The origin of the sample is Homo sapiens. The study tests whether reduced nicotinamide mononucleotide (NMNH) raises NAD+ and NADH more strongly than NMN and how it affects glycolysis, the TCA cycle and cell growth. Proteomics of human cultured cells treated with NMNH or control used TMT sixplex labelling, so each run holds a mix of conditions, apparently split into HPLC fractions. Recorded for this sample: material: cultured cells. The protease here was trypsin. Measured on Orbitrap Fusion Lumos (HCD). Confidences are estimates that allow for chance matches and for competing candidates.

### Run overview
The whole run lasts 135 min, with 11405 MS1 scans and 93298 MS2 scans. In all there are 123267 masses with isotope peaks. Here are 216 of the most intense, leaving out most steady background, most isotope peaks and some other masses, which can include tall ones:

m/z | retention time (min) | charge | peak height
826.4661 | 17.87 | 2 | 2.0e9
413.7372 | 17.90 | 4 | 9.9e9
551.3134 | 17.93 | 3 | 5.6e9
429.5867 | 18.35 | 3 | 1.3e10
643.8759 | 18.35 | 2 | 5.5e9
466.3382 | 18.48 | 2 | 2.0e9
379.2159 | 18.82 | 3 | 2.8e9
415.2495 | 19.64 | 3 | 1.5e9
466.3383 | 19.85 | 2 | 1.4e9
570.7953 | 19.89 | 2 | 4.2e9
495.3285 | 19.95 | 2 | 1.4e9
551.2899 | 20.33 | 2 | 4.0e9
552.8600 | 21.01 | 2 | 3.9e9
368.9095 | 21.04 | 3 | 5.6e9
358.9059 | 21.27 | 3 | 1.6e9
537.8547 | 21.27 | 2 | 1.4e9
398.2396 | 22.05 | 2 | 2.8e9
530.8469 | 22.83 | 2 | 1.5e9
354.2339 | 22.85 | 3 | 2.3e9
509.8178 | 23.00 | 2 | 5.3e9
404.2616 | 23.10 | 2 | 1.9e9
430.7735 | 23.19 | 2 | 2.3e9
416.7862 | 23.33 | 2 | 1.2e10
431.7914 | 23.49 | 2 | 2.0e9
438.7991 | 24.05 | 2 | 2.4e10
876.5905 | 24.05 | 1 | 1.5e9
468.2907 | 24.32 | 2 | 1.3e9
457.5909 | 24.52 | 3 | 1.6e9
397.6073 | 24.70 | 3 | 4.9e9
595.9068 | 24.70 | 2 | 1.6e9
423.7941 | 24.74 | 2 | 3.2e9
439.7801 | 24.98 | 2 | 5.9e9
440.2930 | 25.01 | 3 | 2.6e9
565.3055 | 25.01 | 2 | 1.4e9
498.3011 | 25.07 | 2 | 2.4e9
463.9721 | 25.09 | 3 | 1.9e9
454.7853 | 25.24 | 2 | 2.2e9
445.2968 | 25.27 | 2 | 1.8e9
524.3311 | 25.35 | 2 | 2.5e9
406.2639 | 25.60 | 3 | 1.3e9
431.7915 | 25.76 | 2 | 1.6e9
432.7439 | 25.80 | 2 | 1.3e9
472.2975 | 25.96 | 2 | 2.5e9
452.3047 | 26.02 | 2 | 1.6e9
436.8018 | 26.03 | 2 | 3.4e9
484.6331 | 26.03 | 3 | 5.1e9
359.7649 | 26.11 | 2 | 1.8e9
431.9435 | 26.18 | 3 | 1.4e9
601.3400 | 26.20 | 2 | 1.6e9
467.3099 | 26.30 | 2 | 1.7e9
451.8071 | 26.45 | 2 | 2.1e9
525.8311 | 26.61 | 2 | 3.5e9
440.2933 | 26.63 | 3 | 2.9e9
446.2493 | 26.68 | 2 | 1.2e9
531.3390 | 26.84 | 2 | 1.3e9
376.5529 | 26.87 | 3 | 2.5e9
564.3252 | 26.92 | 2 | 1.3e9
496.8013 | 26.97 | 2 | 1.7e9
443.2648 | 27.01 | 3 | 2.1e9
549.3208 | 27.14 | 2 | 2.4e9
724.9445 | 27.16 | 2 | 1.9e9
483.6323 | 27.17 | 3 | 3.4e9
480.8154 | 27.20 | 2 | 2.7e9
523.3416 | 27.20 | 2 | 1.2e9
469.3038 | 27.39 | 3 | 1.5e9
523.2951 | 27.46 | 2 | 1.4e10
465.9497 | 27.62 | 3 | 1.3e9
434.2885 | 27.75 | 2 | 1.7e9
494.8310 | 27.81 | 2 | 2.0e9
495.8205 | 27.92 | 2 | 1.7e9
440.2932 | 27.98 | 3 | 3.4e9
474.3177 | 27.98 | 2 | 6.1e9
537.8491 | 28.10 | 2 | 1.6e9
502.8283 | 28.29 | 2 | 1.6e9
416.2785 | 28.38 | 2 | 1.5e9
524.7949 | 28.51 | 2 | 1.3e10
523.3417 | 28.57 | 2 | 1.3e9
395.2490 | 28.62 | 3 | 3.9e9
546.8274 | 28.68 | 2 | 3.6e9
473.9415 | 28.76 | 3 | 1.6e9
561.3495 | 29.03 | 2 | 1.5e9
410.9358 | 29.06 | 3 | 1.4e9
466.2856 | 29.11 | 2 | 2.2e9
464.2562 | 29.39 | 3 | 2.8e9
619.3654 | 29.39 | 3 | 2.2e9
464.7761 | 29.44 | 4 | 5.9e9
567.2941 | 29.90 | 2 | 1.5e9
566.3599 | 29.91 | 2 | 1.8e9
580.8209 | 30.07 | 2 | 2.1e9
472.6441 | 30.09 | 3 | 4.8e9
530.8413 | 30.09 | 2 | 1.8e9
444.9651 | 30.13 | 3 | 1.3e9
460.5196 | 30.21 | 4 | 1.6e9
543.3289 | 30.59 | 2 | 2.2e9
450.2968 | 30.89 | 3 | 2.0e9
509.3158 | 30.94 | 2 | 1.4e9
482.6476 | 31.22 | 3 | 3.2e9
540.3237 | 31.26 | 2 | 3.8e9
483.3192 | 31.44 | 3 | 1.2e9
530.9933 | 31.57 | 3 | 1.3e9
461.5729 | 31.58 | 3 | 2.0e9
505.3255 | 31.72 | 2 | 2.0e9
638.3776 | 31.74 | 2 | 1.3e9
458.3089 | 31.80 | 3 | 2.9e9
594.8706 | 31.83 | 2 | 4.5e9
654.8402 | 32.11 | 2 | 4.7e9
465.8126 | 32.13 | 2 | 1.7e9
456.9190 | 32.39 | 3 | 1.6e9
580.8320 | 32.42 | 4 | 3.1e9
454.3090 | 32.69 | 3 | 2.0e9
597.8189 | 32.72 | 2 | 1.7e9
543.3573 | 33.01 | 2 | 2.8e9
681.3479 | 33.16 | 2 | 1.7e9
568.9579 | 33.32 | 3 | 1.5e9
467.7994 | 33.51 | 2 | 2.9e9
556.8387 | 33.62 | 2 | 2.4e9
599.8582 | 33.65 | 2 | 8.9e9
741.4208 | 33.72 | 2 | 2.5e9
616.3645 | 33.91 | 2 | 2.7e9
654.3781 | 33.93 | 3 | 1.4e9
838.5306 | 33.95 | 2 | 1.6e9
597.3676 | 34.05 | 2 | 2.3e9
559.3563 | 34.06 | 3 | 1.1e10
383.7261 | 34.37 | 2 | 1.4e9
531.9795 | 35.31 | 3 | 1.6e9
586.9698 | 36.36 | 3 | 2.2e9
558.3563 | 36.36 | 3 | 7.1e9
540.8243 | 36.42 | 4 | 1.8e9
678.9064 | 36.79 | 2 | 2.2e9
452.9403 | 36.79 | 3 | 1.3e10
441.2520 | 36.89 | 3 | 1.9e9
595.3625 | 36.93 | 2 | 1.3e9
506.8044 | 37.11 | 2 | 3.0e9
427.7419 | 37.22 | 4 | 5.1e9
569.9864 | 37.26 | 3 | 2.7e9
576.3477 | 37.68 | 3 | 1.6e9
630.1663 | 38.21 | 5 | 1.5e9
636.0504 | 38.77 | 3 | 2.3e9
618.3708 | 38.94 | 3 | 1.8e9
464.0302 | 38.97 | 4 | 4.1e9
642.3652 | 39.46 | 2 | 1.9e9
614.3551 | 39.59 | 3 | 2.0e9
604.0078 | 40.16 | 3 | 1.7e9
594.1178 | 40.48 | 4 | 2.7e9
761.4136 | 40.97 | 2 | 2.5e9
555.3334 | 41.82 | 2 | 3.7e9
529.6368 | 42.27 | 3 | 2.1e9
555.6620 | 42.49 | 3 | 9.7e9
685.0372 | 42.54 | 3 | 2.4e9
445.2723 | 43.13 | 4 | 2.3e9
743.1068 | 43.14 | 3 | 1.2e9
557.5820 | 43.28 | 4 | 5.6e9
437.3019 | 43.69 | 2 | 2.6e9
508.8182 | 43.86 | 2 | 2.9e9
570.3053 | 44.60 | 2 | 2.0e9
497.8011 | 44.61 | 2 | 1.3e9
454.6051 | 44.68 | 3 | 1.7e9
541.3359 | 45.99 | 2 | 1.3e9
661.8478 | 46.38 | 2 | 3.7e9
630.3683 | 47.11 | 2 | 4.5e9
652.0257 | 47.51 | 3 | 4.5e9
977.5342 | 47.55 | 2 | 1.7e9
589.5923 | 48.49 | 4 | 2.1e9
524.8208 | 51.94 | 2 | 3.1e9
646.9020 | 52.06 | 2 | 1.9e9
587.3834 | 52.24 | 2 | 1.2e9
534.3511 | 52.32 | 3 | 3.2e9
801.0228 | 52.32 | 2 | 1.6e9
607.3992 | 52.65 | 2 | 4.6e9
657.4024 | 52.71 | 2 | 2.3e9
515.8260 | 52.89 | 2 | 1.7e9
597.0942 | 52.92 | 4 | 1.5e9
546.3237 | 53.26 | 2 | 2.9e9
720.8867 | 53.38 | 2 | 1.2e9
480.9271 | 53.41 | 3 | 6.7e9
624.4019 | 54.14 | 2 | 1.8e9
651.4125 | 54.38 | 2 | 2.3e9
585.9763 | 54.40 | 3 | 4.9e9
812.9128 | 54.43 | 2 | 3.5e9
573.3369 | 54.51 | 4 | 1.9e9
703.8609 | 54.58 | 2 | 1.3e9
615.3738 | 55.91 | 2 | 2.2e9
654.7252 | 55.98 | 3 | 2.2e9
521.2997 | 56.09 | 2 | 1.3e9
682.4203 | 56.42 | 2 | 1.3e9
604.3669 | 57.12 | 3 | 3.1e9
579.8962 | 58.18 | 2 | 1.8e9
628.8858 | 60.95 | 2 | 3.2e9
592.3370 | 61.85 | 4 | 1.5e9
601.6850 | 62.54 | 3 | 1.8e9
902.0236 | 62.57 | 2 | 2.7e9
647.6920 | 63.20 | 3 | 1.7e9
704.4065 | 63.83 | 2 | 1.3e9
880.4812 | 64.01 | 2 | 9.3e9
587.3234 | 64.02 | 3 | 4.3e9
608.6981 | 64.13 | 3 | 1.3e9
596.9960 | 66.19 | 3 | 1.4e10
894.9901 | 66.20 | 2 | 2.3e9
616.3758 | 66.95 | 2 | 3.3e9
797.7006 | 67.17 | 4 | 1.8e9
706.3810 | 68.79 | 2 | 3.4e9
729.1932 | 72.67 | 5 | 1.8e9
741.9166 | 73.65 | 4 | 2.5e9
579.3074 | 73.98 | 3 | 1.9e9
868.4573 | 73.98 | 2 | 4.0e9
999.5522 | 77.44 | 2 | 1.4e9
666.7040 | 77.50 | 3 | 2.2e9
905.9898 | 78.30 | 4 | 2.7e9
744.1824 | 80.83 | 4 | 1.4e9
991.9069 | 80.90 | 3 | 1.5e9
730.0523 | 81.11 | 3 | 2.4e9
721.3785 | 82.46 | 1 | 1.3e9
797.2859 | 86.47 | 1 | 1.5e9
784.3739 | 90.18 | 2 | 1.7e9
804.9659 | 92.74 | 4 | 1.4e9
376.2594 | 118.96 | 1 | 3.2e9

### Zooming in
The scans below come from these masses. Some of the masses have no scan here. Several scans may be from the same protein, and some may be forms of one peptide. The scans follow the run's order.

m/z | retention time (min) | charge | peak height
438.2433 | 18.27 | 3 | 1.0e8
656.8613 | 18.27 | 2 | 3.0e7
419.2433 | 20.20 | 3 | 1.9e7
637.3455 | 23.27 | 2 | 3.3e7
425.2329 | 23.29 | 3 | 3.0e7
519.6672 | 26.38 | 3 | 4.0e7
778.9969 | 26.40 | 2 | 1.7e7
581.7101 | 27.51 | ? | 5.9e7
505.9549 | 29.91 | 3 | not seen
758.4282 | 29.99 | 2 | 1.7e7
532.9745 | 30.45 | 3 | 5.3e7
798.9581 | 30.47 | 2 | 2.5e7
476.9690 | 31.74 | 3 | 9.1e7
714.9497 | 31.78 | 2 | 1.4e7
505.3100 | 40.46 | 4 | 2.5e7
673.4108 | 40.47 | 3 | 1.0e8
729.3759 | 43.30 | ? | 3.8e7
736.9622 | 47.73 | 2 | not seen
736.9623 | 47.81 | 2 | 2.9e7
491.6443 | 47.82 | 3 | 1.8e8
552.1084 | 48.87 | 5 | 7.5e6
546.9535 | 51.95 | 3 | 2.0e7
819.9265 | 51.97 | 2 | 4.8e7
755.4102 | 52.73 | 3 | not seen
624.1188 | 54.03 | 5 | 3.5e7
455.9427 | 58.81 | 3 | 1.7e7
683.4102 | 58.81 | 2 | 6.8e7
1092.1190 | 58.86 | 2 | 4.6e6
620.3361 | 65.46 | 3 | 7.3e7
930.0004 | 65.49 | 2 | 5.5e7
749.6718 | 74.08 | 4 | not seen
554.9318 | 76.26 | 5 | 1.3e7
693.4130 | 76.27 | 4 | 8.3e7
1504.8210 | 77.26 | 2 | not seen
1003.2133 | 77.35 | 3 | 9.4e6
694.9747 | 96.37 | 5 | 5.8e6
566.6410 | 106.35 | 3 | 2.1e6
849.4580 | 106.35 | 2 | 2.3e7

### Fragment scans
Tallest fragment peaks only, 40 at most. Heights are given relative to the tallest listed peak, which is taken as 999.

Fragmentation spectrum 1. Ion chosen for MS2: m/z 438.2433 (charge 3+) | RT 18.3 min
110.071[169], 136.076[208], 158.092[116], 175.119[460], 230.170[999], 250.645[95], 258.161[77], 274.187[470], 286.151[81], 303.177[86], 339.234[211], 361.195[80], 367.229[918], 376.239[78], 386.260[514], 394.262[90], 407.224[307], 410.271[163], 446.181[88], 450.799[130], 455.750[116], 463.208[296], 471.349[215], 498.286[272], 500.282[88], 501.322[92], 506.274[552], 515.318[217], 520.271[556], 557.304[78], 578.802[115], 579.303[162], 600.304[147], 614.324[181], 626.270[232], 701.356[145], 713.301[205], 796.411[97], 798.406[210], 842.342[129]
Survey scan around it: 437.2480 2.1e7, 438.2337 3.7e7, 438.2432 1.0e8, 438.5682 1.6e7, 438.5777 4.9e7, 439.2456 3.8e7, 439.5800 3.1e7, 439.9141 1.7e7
Labelled peaks:
230.170: cleaved tag
520.271: b8(2+)
274.187: y2
175.119: y1
407.224: b6(2+)
498.286: b2-NH3
515.318: b2
798.406: y8
614.324: y6
701.356: y7
158.092: y1-NH3
455.750: b7(2+)
796.411: b6-NH3
250.645: y4(2+)
500.282: y4
557.304: y5
258.161: b2(2+)
Potential peptides:
1. [TMT6plex]-ERPSGGPEVR [secure, 99%]
From: Folylpolyglutamate synthase, mitochondrial (FPGS, Q05932)

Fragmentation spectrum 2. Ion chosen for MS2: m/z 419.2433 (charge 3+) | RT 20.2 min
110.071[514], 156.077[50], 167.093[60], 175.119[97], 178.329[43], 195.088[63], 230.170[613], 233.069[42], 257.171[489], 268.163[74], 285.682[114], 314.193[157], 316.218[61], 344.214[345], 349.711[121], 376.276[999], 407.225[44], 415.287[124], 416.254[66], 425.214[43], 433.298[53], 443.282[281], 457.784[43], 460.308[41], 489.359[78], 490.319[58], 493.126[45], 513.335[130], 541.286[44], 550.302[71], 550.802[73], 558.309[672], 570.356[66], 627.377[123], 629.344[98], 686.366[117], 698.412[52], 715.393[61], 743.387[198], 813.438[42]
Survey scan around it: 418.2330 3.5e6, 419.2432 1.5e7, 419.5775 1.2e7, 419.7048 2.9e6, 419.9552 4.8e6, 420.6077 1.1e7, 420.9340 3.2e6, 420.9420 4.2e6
Labelled peaks:
376.276: y1
558.309: b3
230.170: cleaved tag
110.071: imm(H)
257.171: y2(2+)
344.214: b1
443.282: b2
743.387: b6
314.193: y4(2+)
513.335: y2
415.287: a2
627.377: y4
349.711: y5(2+)
686.366: b5
285.682: y3(2+)
629.344: b4
570.356: y3
195.088: int(GH)
316.218: a1
715.393: a6
167.093: int(GH-CO)
698.412: y5
407.225: y6(2+)
541.286: b3-NH3
813.438: y6
Potential peptides:
1. [TMT6plex]-NVN[Deamidated]AGGHK[TMT6plex] [secure, 99%]
From: Non-selective voltage-gated ion channel VDAC1 (VDAC1, P21796)

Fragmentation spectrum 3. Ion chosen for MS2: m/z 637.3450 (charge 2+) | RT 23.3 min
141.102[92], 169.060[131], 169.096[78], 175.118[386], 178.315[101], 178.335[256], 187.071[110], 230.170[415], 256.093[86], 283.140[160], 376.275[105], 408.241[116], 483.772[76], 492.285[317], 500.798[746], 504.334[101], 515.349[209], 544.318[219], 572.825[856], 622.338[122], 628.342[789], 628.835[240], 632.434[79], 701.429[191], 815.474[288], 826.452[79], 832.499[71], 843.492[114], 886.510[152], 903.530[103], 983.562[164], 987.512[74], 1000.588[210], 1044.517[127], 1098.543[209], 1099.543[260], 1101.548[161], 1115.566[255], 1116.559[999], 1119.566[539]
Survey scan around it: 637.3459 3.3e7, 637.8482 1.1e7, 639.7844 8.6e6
Labelled peaks:
572.825: y8(2+)
628.342: p-H2O(2+)
500.798: y6(2+)
230.170: cleaved tag
175.118: y1
492.285: y6-NH3(2+)
815.474: y4-NH3
628.835: p-NH3(2+)
544.318: y7(2+)
1000.588: y6
515.349: y2-NH3
701.429: y3-NH3
983.562: y6-NH3
283.140: int(PAN)
886.510: y5-NH3
169.060: b2-H2O
408.241: y4-NH3(2+)
187.071: b2
903.530: y5
141.102: int(PA-CO)
256.093: b3-H2O
169.096: int(PA)
832.499: y4
Potential peptides:
1. EGSPANWK[TMT6plex]R [secure, 99%]
From: Actin-like protein 6A (ACTL6A, O96019)

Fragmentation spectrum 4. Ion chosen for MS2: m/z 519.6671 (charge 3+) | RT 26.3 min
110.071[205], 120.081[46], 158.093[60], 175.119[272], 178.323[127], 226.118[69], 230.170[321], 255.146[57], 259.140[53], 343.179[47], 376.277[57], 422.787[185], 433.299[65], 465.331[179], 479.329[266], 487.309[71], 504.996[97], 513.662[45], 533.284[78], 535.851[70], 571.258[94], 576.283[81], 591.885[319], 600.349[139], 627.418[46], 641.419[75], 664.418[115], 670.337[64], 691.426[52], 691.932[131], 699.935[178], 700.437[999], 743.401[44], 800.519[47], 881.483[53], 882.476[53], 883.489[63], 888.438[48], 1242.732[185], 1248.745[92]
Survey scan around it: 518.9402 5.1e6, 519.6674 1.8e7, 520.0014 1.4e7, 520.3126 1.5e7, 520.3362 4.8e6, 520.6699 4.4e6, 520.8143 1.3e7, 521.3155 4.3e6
Labelled peaks:
230.170: cleaved tag
591.885: b6(2+)
175.119: y1
479.329: b4(2+)
422.787: b3(2+)
600.349: y5
641.419: b7(2+)
487.309: b2
535.851: y7(2+)
158.093: y1-NH3
259.140: y2-NH3
513.662: p-H2O(3+)
Potential peptides:
1. K[TMT6plex]EK[TMT6plex]LPQVTR [uncertain, 45%]
2. [TMT6plex]-KEK[TMT6plex]LPQVTR [uncertain, 45%]
Positional isomers that this scan does not fully resolve.
From: Actin-like protein 6A (ACTL6A, O96019)

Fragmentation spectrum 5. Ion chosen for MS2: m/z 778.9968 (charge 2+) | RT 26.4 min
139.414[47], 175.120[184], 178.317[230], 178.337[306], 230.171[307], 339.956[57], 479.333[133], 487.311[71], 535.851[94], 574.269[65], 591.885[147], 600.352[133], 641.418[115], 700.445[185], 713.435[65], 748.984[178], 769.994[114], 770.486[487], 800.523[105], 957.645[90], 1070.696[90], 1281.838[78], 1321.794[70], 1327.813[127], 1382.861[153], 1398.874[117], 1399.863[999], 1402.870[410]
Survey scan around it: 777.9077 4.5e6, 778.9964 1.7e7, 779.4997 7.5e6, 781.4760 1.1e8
Labelled peaks:
770.486: p-NH3(2+)
230.171: cleaved tag
175.120: y1
591.885: b6(2+)
600.352: y5
479.333: b4(2+)
641.418: b7(2+)
769.994: p-H2O(2+)
535.851: y7(2+)
957.645: b4
1070.696: y7
1281.838: b7
487.311: b2
713.435: y6
Potential peptides:
1. [TMT6plex]-KEK[TMT6plex]LPQVTR [uncertain, 50%]
2. K[TMT6plex]EK[TMT6plex]LPQVTR [outside chance, 35%]
Positional isomers that this scan does not fully resolve.
From: Actin-like protein 6A (ACTL6A, O96019)

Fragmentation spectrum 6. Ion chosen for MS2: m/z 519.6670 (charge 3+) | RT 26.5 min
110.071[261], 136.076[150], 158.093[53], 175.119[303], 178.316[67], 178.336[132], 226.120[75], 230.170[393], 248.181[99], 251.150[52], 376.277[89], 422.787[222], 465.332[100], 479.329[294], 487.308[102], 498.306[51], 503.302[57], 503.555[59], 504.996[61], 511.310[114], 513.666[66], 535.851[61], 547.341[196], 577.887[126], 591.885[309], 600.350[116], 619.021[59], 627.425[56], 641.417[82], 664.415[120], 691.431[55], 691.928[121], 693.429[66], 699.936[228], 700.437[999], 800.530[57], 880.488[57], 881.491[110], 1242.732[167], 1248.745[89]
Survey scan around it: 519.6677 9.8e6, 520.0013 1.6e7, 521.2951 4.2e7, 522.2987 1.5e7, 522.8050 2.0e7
Labelled peaks:
230.170: cleaved tag
591.885: b6(2+)
175.119: y1
479.329: b4(2+)
422.787: b3(2+)
600.350: y5
487.308: b2
641.417: b7(2+)
513.666: p-H2O(3+)
535.851: y7(2+)
158.093: y1-NH3
Potential peptides:
1. K[TMT6plex]EK[TMT6plex]LPQVTR [uncertain, 60%]
2. [TMT6plex]-KEK[TMT6plex]LPQVTR [outside chance, 35%]
Positional isomers that this scan does not fully resolve.
From: Actin-like protein 6A (ACTL6A, O96019)

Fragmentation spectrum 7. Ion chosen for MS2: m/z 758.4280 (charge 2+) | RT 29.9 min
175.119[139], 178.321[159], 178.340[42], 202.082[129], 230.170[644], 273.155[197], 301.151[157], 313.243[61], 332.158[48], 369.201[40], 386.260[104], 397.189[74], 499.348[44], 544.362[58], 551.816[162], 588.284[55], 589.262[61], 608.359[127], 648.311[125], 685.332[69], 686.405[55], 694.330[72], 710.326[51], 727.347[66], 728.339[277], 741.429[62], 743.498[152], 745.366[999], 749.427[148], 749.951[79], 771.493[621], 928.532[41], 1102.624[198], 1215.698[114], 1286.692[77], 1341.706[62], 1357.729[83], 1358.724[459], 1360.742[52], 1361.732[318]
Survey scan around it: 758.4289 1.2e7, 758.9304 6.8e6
Labelled peaks:
745.366: y7
230.170: cleaved tag
771.493: b6
728.339: y7-NH3
1102.624: y8
273.155: a4
551.816: y8(2+)
301.151: b4
743.498: a6
749.427: p-H2O(2+)
175.119: y1
202.082: b3
608.359: y9(2+)
648.311: y6
1215.698: y9
397.189: int(PPAM)
686.405: y11(2+)
332.158: y3-NH3
Potential peptides:
1. SGGVIK[TMT6plex]PPAMSSR [secure, 99%]
From: Dimethyladenosine transferase 2, mitochondrial (TFB2M, Q9H5Q4)

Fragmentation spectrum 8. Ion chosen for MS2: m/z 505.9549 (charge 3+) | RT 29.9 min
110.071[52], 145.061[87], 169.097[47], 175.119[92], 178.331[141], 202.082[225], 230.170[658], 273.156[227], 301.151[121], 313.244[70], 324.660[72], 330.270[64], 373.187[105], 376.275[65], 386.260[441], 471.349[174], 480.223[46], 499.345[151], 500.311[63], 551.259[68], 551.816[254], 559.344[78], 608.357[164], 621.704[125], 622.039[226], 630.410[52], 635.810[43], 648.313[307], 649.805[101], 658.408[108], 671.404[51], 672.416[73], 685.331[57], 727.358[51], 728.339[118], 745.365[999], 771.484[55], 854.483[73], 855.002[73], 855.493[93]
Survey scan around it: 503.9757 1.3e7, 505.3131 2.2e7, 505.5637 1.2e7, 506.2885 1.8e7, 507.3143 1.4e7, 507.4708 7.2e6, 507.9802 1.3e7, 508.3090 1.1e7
Same neutral mass as scan 7, at another charge and at about the same time. Shared peaks include that scan's b3, b4, y1, y6, y7, y8(2+) and y9(2+).
Labelled peaks:
745.365: y7
230.170: cleaved tag
648.313: y6
551.816: y8(2+)
273.156: a4
202.082: b3
471.349: int(IK[TMT6plex])
608.357: y9(2+)
301.151: b4
728.339: y7-NH3
373.187: y7(2+)
175.119: y1
145.061: b2
324.660: y6(2+)
551.259: y5
727.358: y7-H2O
169.097: int(PA)
480.223: y4
Potential peptides:
1. SGGVIK[TMT6plex]PPAMSSR [secure, 99%]
From: Dimethyladenosine transferase 2, mitochondrial (TFB2M, Q9H5Q4)

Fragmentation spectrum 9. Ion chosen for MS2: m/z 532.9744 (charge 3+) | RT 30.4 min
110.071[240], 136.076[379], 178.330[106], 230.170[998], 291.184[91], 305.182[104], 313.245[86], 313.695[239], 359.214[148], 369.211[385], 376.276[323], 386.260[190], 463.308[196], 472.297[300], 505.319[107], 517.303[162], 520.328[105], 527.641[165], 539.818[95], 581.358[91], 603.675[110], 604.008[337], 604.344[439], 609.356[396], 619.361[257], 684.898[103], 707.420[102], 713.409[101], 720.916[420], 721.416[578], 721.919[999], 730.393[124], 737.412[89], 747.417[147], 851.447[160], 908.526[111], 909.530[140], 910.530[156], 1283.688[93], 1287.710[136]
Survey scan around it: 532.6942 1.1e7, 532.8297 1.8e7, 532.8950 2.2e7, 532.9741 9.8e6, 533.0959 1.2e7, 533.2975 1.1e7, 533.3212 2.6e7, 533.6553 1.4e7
Labelled peaks:
230.170: cleaved tag
609.356: b3
369.211: b4(2+)
376.276: y1
472.297: b2
619.361: y3
110.071: imm(H)
359.214: b1
747.417: y4
730.393: y4-NH3
505.319: y2
305.182: b3(2+)
581.358: a3
737.412: b4
Potential peptides:
1. [TMT6plex]-ELHQLQNEK[TMT6plex] [secure, 99%]
From: STE20-like serine/threonine-protein kinase (SLK, Q9H2G2)

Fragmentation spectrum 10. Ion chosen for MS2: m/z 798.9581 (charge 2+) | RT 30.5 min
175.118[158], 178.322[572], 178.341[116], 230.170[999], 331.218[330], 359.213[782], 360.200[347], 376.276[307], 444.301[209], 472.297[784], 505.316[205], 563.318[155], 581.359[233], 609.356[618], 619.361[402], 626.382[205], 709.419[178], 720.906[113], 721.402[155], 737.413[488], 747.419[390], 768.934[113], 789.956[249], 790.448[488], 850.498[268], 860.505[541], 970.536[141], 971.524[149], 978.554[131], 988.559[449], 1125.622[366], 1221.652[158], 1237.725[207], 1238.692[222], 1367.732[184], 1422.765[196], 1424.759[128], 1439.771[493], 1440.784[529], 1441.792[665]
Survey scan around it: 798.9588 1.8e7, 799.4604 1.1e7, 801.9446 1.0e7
Same neutral mass as scan 9, at another charge and at about the same time. Recurring here: scan 9's b1, b2, b3, b4, y1, y2, y3 and y4.
Labelled peaks:
230.170: cleaved tag
472.297: b2
359.213: b1
609.356: b3
860.505: y5
790.448: p-NH3(2+)
737.413: b4
988.559: y6
619.361: y3
747.419: y4
1125.622: y7
331.218: a1
376.276: y1
850.498: b5
789.956: p-H2O(2+)
581.359: a3
444.301: a2
505.316: y2
709.419: a4
1221.652: b8
563.318: y7(2+)
978.554: b6
Potential peptides:
1. [TMT6plex]-ELHQLQNEK[TMT6plex] [secure, 99%]
From: STE20-like serine/threonine-protein kinase (SLK, Q9H2G2)

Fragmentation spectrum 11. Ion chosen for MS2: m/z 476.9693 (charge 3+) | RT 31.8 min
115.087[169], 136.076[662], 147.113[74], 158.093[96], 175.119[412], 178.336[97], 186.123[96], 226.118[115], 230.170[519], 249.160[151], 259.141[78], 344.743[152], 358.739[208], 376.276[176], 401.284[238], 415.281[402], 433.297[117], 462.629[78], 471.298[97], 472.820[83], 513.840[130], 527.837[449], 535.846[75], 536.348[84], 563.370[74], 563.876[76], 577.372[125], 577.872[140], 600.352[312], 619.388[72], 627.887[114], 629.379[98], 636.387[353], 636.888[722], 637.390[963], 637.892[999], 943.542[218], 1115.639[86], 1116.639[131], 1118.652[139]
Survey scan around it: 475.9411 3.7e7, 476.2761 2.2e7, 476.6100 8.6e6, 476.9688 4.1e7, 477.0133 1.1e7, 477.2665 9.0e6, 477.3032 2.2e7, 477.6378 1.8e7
Labelled peaks:
230.170: cleaved tag
527.837: b5(2+)
175.119: y1
415.281: b3(2+)
600.352: y5
358.739: b2(2+)
577.872: b6(2+) isotope
577.372: b6(2+)
471.298: p-NH3(3+)
158.093: y1-NH3
536.348: y7(2+) isotope
259.141: y2-NH3
535.846: y7(2+)
619.388: b7-NH3(2+)
Potential peptides:
1. [TMT6plex]-EK[TMT6plex]LPQVTR [secure, 99%]
From: Actin-like protein 6A (ACTL6A, O96019)

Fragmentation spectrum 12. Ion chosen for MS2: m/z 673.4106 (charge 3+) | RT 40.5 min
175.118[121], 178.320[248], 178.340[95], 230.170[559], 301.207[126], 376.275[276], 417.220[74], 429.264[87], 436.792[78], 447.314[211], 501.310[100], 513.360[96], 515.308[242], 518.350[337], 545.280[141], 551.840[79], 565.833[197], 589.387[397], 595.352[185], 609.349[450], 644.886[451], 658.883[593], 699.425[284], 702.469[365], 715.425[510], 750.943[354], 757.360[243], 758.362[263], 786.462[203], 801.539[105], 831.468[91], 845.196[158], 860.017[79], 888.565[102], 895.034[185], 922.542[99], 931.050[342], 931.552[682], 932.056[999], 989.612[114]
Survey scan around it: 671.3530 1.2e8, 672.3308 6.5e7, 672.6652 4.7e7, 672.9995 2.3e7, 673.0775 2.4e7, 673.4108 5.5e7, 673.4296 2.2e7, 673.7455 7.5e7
Labelled peaks:
658.883: b8(2+)
230.170: cleaved tag
715.425: b9(2+)
609.349: b7(2+)
589.387: y4
702.469: y5
750.943: b10(2+)
518.350: y3
376.275: y1
515.308: b5(2+)
447.314: y2
786.462: b11(2+)
565.833: b6(2+)
301.207: b1
989.612: y8
801.539: y6
888.565: y7
429.264: b2
Potential peptides:
1. [TMT6plex]-AQNK[TMT6plex]ETSVLAAAK[TMT6plex] [secure, 99%]
From: STE20-like serine/threonine-protein kinase (SLK, Q9H2G2)
Apparently also in the isolation window: [TMT6plex]-LVAGEMGQNEPDQGGQR, charge 3, m/z 672.33; its peaks: y1 175.118, y4 417.220, b3 513.360, y5 545.280, b5 699.425, y7 757.360

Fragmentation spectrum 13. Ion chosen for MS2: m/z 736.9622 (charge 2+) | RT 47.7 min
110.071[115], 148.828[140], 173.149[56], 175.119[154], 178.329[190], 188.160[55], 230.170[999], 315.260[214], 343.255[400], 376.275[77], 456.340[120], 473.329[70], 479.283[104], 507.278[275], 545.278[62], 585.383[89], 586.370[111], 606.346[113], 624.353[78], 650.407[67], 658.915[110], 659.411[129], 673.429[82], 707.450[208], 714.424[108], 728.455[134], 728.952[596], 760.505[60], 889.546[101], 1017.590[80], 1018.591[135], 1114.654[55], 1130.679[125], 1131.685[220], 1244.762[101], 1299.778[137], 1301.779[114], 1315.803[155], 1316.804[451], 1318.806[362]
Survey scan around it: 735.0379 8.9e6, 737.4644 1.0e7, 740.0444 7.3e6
Labelled peaks:
230.170: cleaved tag
343.255: b1
315.260: a1
175.119: y1
728.455: p-NH3(2+)
1130.679: y7
456.340: b2
714.424: b4
585.383: b3
1017.590: y6
Potential peptides:
1. [TMT6plex]-LIEELK[TMT6plex]NR [secure, 98%]
From: STE20-like serine/threonine-protein kinase (SLK, Q9H2G2)

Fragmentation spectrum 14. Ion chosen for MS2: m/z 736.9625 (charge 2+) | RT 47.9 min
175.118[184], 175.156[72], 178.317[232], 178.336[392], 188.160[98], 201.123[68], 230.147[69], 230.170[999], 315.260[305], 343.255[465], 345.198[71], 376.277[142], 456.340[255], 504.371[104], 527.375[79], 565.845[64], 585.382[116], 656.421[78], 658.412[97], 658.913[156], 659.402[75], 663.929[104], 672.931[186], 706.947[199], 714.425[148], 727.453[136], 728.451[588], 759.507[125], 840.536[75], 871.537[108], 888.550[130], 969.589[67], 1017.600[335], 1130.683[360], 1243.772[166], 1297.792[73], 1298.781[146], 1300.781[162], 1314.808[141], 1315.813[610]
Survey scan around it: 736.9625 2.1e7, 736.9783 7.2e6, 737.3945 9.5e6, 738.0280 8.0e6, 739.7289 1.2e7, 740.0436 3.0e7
The same precursor as scan 13 and at about the same time. Shared peaks include that scan's b1, b2, b3, b4, y1, y6 and y7.
Labelled peaks:
230.170: cleaved tag
728.451: p-NH3(2+)
343.255: b1
1130.683: y7
1017.600: y6
315.260: a1
456.340: b2
175.118: y1
714.425: b4
888.550: y5
759.507: y4
585.382: b3
871.537: y5-NH3
565.845: y7(2+)
Potential peptides:
1. [TMT6plex]-LIEELK[TMT6plex]NR [probable, 95%]
From: STE20-like serine/threonine-protein kinase (SLK, Q9H2G2)

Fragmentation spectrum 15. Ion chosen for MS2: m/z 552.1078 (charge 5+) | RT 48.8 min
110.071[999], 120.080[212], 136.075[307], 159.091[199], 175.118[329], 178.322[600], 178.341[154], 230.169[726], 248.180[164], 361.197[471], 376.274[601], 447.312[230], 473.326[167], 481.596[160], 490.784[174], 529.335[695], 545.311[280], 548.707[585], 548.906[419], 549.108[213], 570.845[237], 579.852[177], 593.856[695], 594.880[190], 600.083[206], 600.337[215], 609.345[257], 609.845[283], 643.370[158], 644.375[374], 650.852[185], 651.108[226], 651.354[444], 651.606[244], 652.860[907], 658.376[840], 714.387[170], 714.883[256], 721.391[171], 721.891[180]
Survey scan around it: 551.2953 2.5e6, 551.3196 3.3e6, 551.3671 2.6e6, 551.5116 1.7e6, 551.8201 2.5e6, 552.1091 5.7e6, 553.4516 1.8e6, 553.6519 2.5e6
Labelled peaks:
110.071: imm(H)
652.860: y8(2+)
658.376: b7(2+)
230.169: cleaved tag
593.856: b6(2+)
529.335: b5(2+)
548.707: p-NH3(5+)
361.197: y2
548.906: p-NH3(5+) isotope
175.118: y1
609.845: y7(2+) isotope
545.311: y6(2+)
609.345: y7(2+)
600.337: y7-H2O(2+)
549.108: p-NH3(5+) 2nd isotope
159.091: imm(W)
721.891: y9(2+) isotope
721.391: y9(2+)
Potential peptides:
1. [TMT6plex]-LK[TMT6plex]ELDEEHSQELK[TMT6plex]EWR [secure, 99%]
From: STE20-like serine/threonine-protein kinase (SLK, Q9H2G2)

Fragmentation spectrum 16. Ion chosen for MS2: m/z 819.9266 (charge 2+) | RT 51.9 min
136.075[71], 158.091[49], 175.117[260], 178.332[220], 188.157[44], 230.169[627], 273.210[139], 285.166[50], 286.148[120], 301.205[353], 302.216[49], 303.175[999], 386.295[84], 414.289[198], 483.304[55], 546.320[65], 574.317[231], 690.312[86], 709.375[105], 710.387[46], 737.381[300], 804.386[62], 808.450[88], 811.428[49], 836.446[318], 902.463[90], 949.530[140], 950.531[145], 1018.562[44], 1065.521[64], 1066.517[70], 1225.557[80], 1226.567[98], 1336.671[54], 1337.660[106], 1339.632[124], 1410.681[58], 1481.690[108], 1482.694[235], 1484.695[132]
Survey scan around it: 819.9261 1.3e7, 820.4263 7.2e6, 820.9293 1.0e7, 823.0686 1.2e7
Labelled peaks:
303.175: y2
230.169: cleaved tag
301.205: b1
836.446: b5
737.381: b4
175.117: y1
574.317: b3
414.289: b2
950.531: b6 isotope
949.530: b6
273.210: a1
286.148: y2-NH3
1226.567: y10 isotope
902.463: y8
808.450: a5
690.312: y6
386.295: a2
1225.557: y10
136.075: imm(Y)
1066.517: y9 isotope
546.320: a3
1065.521: y9
1336.671: b10
285.166: y2-H2O
158.091: y1-NH3
1018.562: b7-H2O
Potential peptides:
1. [TMT6plex]-ALC[Carbamidomethyl]YVISGQDQR [secure, 99%]
From: Microtubule-associated protein 1S (MAP1S, Q66K74)

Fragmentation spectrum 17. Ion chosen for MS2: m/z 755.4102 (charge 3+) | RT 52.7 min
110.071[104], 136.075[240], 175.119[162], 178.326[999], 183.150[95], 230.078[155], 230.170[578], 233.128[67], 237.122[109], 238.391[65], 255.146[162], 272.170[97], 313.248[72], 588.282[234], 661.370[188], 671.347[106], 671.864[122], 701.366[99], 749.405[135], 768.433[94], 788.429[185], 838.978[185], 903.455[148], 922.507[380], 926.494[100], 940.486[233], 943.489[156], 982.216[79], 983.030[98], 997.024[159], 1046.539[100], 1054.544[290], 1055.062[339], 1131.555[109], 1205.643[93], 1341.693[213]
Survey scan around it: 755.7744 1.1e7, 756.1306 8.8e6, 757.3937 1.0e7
Labelled peaks:
230.170: cleaved tag
922.507: y9
588.282: b3
940.486: b16(2+)
661.370: y13(2+)
838.978: y16(2+)
175.119: y1
255.146: y2-NH3
997.024: b17(2+)
943.489: b6
749.405: p-H2O(3+)
671.864: b10(2+)
701.366: b4
272.170: y2
768.433: y7
1205.643: y12-NH3
Potential peptides:
1. [TMT6plex]-NEDLLEVGSRPGPASQLPR [probable, 90%]
From: 28S rRNA (cytosine-C(5))-methyltransferase (NSUN5, Q96P11)

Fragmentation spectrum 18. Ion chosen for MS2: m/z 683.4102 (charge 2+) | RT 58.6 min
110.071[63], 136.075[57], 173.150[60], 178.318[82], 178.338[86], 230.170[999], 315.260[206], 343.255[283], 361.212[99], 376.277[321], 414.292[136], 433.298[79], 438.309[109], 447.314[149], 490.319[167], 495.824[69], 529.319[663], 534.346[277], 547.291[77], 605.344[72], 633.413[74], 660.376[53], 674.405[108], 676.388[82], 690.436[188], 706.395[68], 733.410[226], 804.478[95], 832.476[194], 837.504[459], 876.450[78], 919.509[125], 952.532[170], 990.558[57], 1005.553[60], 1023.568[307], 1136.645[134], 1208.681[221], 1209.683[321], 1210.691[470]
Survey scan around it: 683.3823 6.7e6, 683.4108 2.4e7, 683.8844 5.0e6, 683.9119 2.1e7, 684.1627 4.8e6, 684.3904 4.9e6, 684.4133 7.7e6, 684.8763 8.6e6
Labelled peaks:
230.170: cleaved tag
529.319: b3
837.504: y6
376.277: y1
1023.568: y8
343.255: b1
534.346: y3
733.410: b5
315.260: a1
832.476: b6
690.436: y5
952.532: y7
447.314: y2
414.292: b2
919.509: b7
674.405: p-H2O(2+)
804.478: a6
676.388: b4
633.413: y4
1005.553: y8-H2O
Potential peptides:
1. [TMT6plex]-LADFGVSAK[TMT6plex] [secure, 99%]
From: STE20-like serine/threonine-protein kinase (SLK, Q9H2G2) (or a close relative)

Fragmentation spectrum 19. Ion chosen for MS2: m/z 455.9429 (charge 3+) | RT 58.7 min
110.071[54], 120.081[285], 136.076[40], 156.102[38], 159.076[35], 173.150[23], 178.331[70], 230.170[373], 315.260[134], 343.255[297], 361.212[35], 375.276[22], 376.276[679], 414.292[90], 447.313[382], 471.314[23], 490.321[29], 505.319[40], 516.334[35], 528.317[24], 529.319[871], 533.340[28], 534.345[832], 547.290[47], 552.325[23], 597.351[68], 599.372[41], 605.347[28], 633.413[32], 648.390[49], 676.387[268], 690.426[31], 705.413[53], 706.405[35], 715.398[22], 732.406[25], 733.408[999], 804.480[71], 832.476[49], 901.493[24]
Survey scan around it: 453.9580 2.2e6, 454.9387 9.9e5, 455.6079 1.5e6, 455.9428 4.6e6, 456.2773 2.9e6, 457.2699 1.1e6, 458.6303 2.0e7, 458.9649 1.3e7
The same neutral mass as scan 18, at another charge and at about the same time. The peaks in common include scan 18's b3, b4, b5, b6, y1, y2, y3 and y4.
Labelled peaks:
733.408: b5
529.319: b3
534.345: y3
376.276: y1
447.313: y2
230.170: cleaved tag
343.255: b1
120.081: imm(F)
676.387: b4
315.260: a1
414.292: b2
804.480: a6
705.413: a5
832.476: b6
648.390: a4
159.076: int(SA)
516.334: y3-H2O
633.413: y4
901.493: b7-H2O
715.398: b5-H2O
Potential peptides:
1. [TMT6plex]-LADFGVSAK[TMT6plex] [secure, 99%]
From: STE20-like serine/threonine-protein kinase (SLK, Q9H2G2) (or a close relative)

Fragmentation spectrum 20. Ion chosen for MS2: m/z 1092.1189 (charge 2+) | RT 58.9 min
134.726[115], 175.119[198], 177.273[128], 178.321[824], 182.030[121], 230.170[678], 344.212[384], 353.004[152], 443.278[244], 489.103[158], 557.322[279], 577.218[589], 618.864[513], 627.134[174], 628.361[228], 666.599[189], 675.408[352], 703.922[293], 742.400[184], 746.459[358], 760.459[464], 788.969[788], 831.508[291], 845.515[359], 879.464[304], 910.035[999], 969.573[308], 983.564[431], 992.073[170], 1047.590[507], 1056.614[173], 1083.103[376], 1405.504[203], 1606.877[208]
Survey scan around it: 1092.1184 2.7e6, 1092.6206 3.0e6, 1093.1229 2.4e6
Labelled peaks:
910.035: b14(2+)
788.969: b12(2+)
230.170: cleaved tag
618.864: b8(2+)
1047.590: b16(2+)
760.459: b11(2+)
983.564: b15(2+)
344.212: b1
1083.103: p-H2O(2+)
845.515: b13(2+)
675.408: b9(2+)
879.464: b7
703.922: b10(2+)
557.322: b3
443.278: b2
628.361: b4
742.400: b6
Potential peptides:
1. [TMT6plex]-NVNAGGHK[TMT6plex]LGLGLEFQA [secure, 99%]
From: Non-selective voltage-gated ion channel VDAC1 (VDAC1, P21796)

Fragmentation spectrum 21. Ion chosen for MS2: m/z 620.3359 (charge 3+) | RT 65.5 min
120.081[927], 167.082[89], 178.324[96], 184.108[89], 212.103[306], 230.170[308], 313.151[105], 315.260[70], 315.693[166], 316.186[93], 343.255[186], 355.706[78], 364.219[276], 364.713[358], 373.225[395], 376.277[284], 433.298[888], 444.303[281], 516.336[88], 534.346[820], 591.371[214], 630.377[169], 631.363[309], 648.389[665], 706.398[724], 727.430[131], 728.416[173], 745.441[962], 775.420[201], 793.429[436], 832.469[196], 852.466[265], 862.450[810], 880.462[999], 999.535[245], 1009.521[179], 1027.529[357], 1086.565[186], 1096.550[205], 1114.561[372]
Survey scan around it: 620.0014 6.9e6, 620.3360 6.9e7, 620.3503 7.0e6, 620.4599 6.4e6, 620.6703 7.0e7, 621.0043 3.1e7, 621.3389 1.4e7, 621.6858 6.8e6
Labelled peaks:
880.462: b6
745.441: y5
120.081: imm(F)
433.298: y2
534.346: y3
862.450: b6-H2O
706.398: b4
648.389: y4
793.429: b5
373.225: y5(2+)
1114.561: b8
364.713: y5-NH3(2+)
1027.529: b7
631.363: y4-NH3
230.170: cleaved tag
212.103: int(PN)
376.277: y1
444.303: b2
364.219: y5-H2O(2+)
852.466: a6
999.535: a7
591.371: b3
1096.550: b8-H2O
775.420: b5-H2O
832.469: y6
1086.565: a8
343.255: b1
1009.521: b7-H2O
728.416: y5-NH3
630.377: y4-H2O
315.693: y4-H2O(2+)
727.430: y5-H2O
313.151: int(PNT)
316.186: y4-NH3(2+)
184.108: int(PN-CO)
516.336: y3-H2O
315.260: a1
Potential peptides:
1. [TMT6plex]-LTFDSSFSPNTGK[TMT6plex] [secure, 99%]
From: Non-selective voltage-gated ion channel VDAC1 (VDAC1, P21796)

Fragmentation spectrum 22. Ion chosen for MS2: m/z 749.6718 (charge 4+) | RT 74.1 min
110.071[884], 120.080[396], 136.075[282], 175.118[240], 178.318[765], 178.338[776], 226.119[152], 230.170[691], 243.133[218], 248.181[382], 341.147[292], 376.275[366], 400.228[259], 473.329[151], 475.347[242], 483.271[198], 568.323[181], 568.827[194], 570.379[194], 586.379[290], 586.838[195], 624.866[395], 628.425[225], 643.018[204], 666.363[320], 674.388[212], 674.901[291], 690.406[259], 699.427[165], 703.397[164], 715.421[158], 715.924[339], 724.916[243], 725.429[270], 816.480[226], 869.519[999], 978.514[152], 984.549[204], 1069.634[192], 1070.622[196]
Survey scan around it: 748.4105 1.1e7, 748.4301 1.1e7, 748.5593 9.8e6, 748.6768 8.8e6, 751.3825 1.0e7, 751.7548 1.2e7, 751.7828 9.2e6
Labelled peaks:
869.519: y8
110.071: imm(H)
230.170: cleaved tag
624.866: b9(2+)
715.924: b11-H2O(2+)
341.147: int(PGAD)
724.916: b11(2+)
175.118: y1
483.271: b6(2+)
568.827: b8(2+) isotope
1069.634: y10
568.323: b8(2+)
226.119: int(PGA)
Potential peptides:
1. [TMT6plex]-HLDRVDAVLVTHPGADSLPGLNSLLR as its M+1 isotope [probable, 90%]
From: Microtubule-associated protein 1S (MAP1S, Q66K74)

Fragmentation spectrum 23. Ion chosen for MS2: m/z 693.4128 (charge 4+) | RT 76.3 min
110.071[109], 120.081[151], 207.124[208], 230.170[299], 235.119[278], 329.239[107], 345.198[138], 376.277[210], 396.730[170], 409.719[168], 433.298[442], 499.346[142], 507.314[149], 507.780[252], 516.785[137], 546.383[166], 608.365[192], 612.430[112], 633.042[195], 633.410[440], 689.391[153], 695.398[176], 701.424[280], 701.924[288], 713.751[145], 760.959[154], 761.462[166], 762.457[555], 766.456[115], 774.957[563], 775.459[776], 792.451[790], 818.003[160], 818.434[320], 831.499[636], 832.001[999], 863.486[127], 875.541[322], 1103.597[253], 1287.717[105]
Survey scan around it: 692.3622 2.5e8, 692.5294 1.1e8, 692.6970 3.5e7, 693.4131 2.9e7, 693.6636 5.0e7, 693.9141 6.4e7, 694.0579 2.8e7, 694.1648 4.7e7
Labelled peaks:
832.001: b11(2+) isotope
775.459: b10(2+) isotope
831.499: b11(2+)
774.957: b10(2+)
762.457: y5
433.298: y2
633.410: y4
875.541: y6
230.170: cleaved tag
701.924: b9(2+) isotope
701.424: b9(2+)
376.277: y1
546.383: y3
120.081: imm(F)
499.346: b3
612.430: b4
110.071: imm(H)
329.239: b1
Potential peptides:
1. [TMT6plex]-VVALESDK[TMT6plex]TFIPHLESLGK[TMT6plex] [secure, 99%]
From: Dimethyladenosine transferase 2, mitochondrial (TFB2M, Q9H5Q4)

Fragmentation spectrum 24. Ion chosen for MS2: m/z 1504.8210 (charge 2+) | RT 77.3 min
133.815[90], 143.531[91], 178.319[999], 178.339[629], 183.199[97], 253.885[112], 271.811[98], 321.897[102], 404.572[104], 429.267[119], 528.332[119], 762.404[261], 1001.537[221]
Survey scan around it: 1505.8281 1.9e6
Labelled peaks:
762.404: y4
1001.537: y7
528.332: b3
429.267: b2
Potential peptides:
1. [TMT6plex]-AQVPGSSPGLLSLSLNQQPAAPEC[Carbamidomethyl]K[TMT6plex] as its M+1 isotope [uncertain, 60%]
From: THO complex subunit 6 (THOC6, Q86W42), if the peptide is right

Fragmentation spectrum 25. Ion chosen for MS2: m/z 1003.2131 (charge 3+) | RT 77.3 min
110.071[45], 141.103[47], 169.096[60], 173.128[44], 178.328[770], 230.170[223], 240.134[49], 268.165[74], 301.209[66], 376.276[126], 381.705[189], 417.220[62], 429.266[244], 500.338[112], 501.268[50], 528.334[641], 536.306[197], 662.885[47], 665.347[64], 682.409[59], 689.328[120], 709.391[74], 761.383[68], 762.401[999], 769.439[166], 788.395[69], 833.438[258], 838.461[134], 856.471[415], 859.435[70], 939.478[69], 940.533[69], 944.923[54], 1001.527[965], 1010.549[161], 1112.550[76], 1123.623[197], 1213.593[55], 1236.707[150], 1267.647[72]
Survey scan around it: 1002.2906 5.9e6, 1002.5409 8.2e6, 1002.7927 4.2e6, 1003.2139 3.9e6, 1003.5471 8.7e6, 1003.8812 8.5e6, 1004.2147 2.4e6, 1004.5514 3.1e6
Labelled peaks:
762.401: y4
1001.527: y7
528.334: b3
856.471: b7
833.438: y5
429.266: b2
230.170: cleaved tag
1123.623: b10
536.306: y2
381.705: y4(2+)
769.439: b6
1010.549: b9
1236.707: b11
838.461: b7-H2O
376.276: y1
500.338: a3
1112.550: y8-NH3
268.165: int(PGL)
301.209: b1
665.347: y3
417.220: y5(2+)
169.096: int(PA)
682.409: b5
501.268: y7(2+)
240.134: int(PAA)
141.103: int(PA-CO)
Potential peptides:
1. [TMT6plex]-AQVPGSSPGLLSLSLNQQPAAPEC[Carbamidomethyl]K[TMT6plex] [secure, 99%]
From: THO complex subunit 6 (THOC6, Q86W42)

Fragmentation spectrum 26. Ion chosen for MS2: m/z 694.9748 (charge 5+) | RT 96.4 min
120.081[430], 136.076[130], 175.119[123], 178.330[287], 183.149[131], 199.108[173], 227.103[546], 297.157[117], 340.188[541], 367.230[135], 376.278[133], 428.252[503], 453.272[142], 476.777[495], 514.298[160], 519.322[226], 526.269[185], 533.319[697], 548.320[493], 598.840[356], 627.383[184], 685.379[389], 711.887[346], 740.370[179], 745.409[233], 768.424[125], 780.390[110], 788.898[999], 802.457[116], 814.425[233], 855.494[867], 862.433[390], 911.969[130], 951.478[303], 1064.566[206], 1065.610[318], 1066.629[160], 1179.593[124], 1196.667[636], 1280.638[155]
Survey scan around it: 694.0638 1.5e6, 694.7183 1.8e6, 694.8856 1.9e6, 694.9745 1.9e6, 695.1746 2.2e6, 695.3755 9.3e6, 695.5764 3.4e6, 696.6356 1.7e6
Labelled peaks:
788.898: y13(2+)
855.494: b5
533.319: b7(2+)
1196.667: b8
227.103: int(PE)
340.188: int(PEL)
428.252: b5(2+)
476.777: b6(2+)
548.320: y4
120.081: imm(F)
862.433: y14(2+)
685.379: y5
598.840: b8(2+)
711.887: b10(2+)
951.478: y7
814.425: y6
1064.566: y8
526.269: y13(3+)
627.383: b3
740.370: y12(2+)
199.108: int(PE-CO)
514.298: b2
1280.638: y10
453.272: int(PELL)
367.230: b1
136.076: imm(Y)
911.969: y15(2+)
768.424: b11(2+)
1179.593: y9
175.119: y1
297.157: int(PAQ)
780.390: y13-NH3(2+)
Potential peptides:
1. [TMT6plex]-HFLLDPLMPELLVFPAQTDLHEHPLYR [secure, 99%]
From: 28S rRNA (cytosine-C(5))-methyltransferase (NSUN5, Q96P11)

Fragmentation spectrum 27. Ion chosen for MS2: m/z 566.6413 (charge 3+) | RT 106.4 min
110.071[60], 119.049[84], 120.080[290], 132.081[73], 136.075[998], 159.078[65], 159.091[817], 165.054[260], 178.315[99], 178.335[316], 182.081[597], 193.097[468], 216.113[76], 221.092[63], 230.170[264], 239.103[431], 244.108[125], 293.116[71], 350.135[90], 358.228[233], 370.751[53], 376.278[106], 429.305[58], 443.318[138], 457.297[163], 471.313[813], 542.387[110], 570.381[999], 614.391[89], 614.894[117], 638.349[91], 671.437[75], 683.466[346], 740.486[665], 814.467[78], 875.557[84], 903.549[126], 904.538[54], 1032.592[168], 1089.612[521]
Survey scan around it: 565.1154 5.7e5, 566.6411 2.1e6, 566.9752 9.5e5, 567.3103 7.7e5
Labelled peaks:
570.381: b4
136.075: imm(Y)
159.091: imm(W)
471.313: b3
740.486: b6
182.081: y1
1089.612: b9
239.103: y2
683.466: b5
230.170: cleaved tag
358.228: b2
1032.592: b8
443.318: a3
903.549: b7
244.108: int(GW)
542.387: a4
350.135: int(GYE)
875.557: a7
216.113: int(GW-CO)
221.092: y2-H2O
Potential peptides:
1. [TMT6plex]-GALVLGYEGWLAGY [secure, 99%]
From: Non-selective voltage-gated ion channel VDAC1 (VDAC1, P21796)

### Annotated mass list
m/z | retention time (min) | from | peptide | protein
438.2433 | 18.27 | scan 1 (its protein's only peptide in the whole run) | [TMT6plex]-ERPSGGPEVR | FPGS (rests on one peptide)
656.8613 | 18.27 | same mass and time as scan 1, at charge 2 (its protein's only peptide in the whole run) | [TMT6plex]-ERPSGGPEVR | FPGS (rests on one peptide)
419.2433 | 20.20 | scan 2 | [TMT6plex]-NVN[Deamidated]AGGHK[TMT6plex] | VDAC1
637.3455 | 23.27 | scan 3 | EGSPANWK[TMT6plex]R | ACTL6A
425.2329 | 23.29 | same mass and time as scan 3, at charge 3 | EGSPANWK[TMT6plex]R | ACTL6A
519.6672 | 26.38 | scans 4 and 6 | K[TMT6plex]EK[TMT6plex]LPQVTR (site uncertain) | ACTL6A
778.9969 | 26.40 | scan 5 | [TMT6plex]-KEK[TMT6plex]LPQVTR (site uncertain) | ACTL6A
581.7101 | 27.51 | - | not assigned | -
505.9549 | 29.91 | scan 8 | SGGVIK[TMT6plex]PPAMSSR | TFB2M
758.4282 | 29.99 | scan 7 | SGGVIK[TMT6plex]PPAMSSR | TFB2M
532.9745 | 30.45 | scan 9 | [TMT6plex]-ELHQLQNEK[TMT6plex] | SLK
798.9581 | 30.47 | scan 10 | [TMT6plex]-ELHQLQNEK[TMT6plex] | SLK
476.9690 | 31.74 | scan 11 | [TMT6plex]-EK[TMT6plex]LPQVTR | ACTL6A
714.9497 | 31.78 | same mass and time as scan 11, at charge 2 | [TMT6plex]-EK[TMT6plex]LPQVTR | ACTL6A
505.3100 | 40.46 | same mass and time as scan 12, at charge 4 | [TMT6plex]-AQNK[TMT6plex]ETSVLAAAK[TMT6plex] | SLK
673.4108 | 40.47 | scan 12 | [TMT6plex]-AQNK[TMT6plex]ETSVLAAAK[TMT6plex] | SLK
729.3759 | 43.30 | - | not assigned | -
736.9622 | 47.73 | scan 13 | [TMT6plex]-LIEELK[TMT6plex]NR | SLK
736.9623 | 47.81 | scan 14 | [TMT6plex]-LIEELK[TMT6plex]NR | SLK
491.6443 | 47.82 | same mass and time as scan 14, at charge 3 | [TMT6plex]-LIEELK[TMT6plex]NR | SLK
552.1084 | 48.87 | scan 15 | [TMT6plex]-LK[TMT6plex]ELDEEHSQELK[TMT6plex]EWR | SLK
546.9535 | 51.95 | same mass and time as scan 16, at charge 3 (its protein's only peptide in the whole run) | [TMT6plex]-ALC[Carbamidomethyl]YVISGQDQR | MAP1S (rests on one peptide)
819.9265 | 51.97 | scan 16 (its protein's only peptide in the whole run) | [TMT6plex]-ALC[Carbamidomethyl]YVISGQDQR | MAP1S (rests on one peptide)
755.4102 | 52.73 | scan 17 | [TMT6plex]-NEDLLEVGSRPGPASQLPR | NSUN5
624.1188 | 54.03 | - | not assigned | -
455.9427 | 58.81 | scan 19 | [TMT6plex]-LADFGVSAK[TMT6plex] | SLK (or a close relative)
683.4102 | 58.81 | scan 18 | [TMT6plex]-LADFGVSAK[TMT6plex] | SLK (or a close relative)
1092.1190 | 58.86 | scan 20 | [TMT6plex]-NVNAGGHK[TMT6plex]LGLGLEFQA | VDAC1
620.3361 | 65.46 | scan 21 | [TMT6plex]-LTFDSSFSPNTGK[TMT6plex] | VDAC1
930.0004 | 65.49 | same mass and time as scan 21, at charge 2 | [TMT6plex]-LTFDSSFSPNTGK[TMT6plex] | VDAC1
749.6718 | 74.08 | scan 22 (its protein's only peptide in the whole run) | [TMT6plex]-HLDRVDAVLVTHPGADSLPGLNSLLR as its M+1 isotope | MAP1S (rests on one peptide)
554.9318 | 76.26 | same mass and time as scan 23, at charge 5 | [TMT6plex]-VVALESDK[TMT6plex]TFIPHLESLGK[TMT6plex] | TFB2M
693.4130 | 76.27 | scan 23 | [TMT6plex]-VVALESDK[TMT6plex]TFIPHLESLGK[TMT6plex] | TFB2M
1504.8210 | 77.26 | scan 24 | [TMT6plex]-AQVPGSSPGLLSLSLNQQPAAPEC[Carbamidomethyl]K[TMT6plex] as its M+1 isotope (uncertain) | THOC6, if the peptide is right
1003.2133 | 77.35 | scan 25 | [TMT6plex]-AQVPGSSPGLLSLSLNQQPAAPEC[Carbamidomethyl]K[TMT6plex] | THOC6
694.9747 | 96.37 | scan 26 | [TMT6plex]-HFLLDPLMPELLVFPAQTDLHEHPLYR | NSUN5
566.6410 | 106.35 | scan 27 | [TMT6plex]-GALVLGYEGWLAGY | VDAC1
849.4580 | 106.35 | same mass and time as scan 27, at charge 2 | [TMT6plex]-GALVLGYEGWLAGY | VDAC1

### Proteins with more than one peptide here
- Scans 2, 20, 21 and 27: 4 peptides of Non-selective voltage-gated ion channel VDAC1 (VDAC1, P21796). These scans cover residues 97-109, 140-153 and 267-283 of its 283 residues.
- Scans 3, 4, 5, 6 and 11: 3 peptides of Actin-like protein 6A (ACTL6A, O96019). These scans cover residues 231-248 of its 429 residues.
- Scans 7, 8 and 23: 2 peptides of Dimethyladenosine transferase 2, mitochondrial (TFB2M, Q9H5Q4). These scans cover residues 120-138 and 158-170 of its 396 residues.
- Scans 9, 10, 12, 13, 14, 15, 18 and 19: 5 peptides of STE20-like serine/threonine-protein kinase (SLK, Q9H2G2). These scans cover residues 51-63, 171-179, 1056-1063, 1144-1152 and 1164-1179 of its 1235 residues. 1 of the peptides could also come from a close relative.
- Scans 16 and 22: 2 peptides of Microtubule-associated protein 1S (MAP1S, Q66K74). These scans cover residues 281-306 and 973-984 of its 1059 residues.
- Scans 17 and 26: 2 peptides of 28S rRNA (cytosine-C(5))-methyltransferase (NSUN5, Q96P11). These scans cover residues 118-136 and 178-204 of its 429 residues.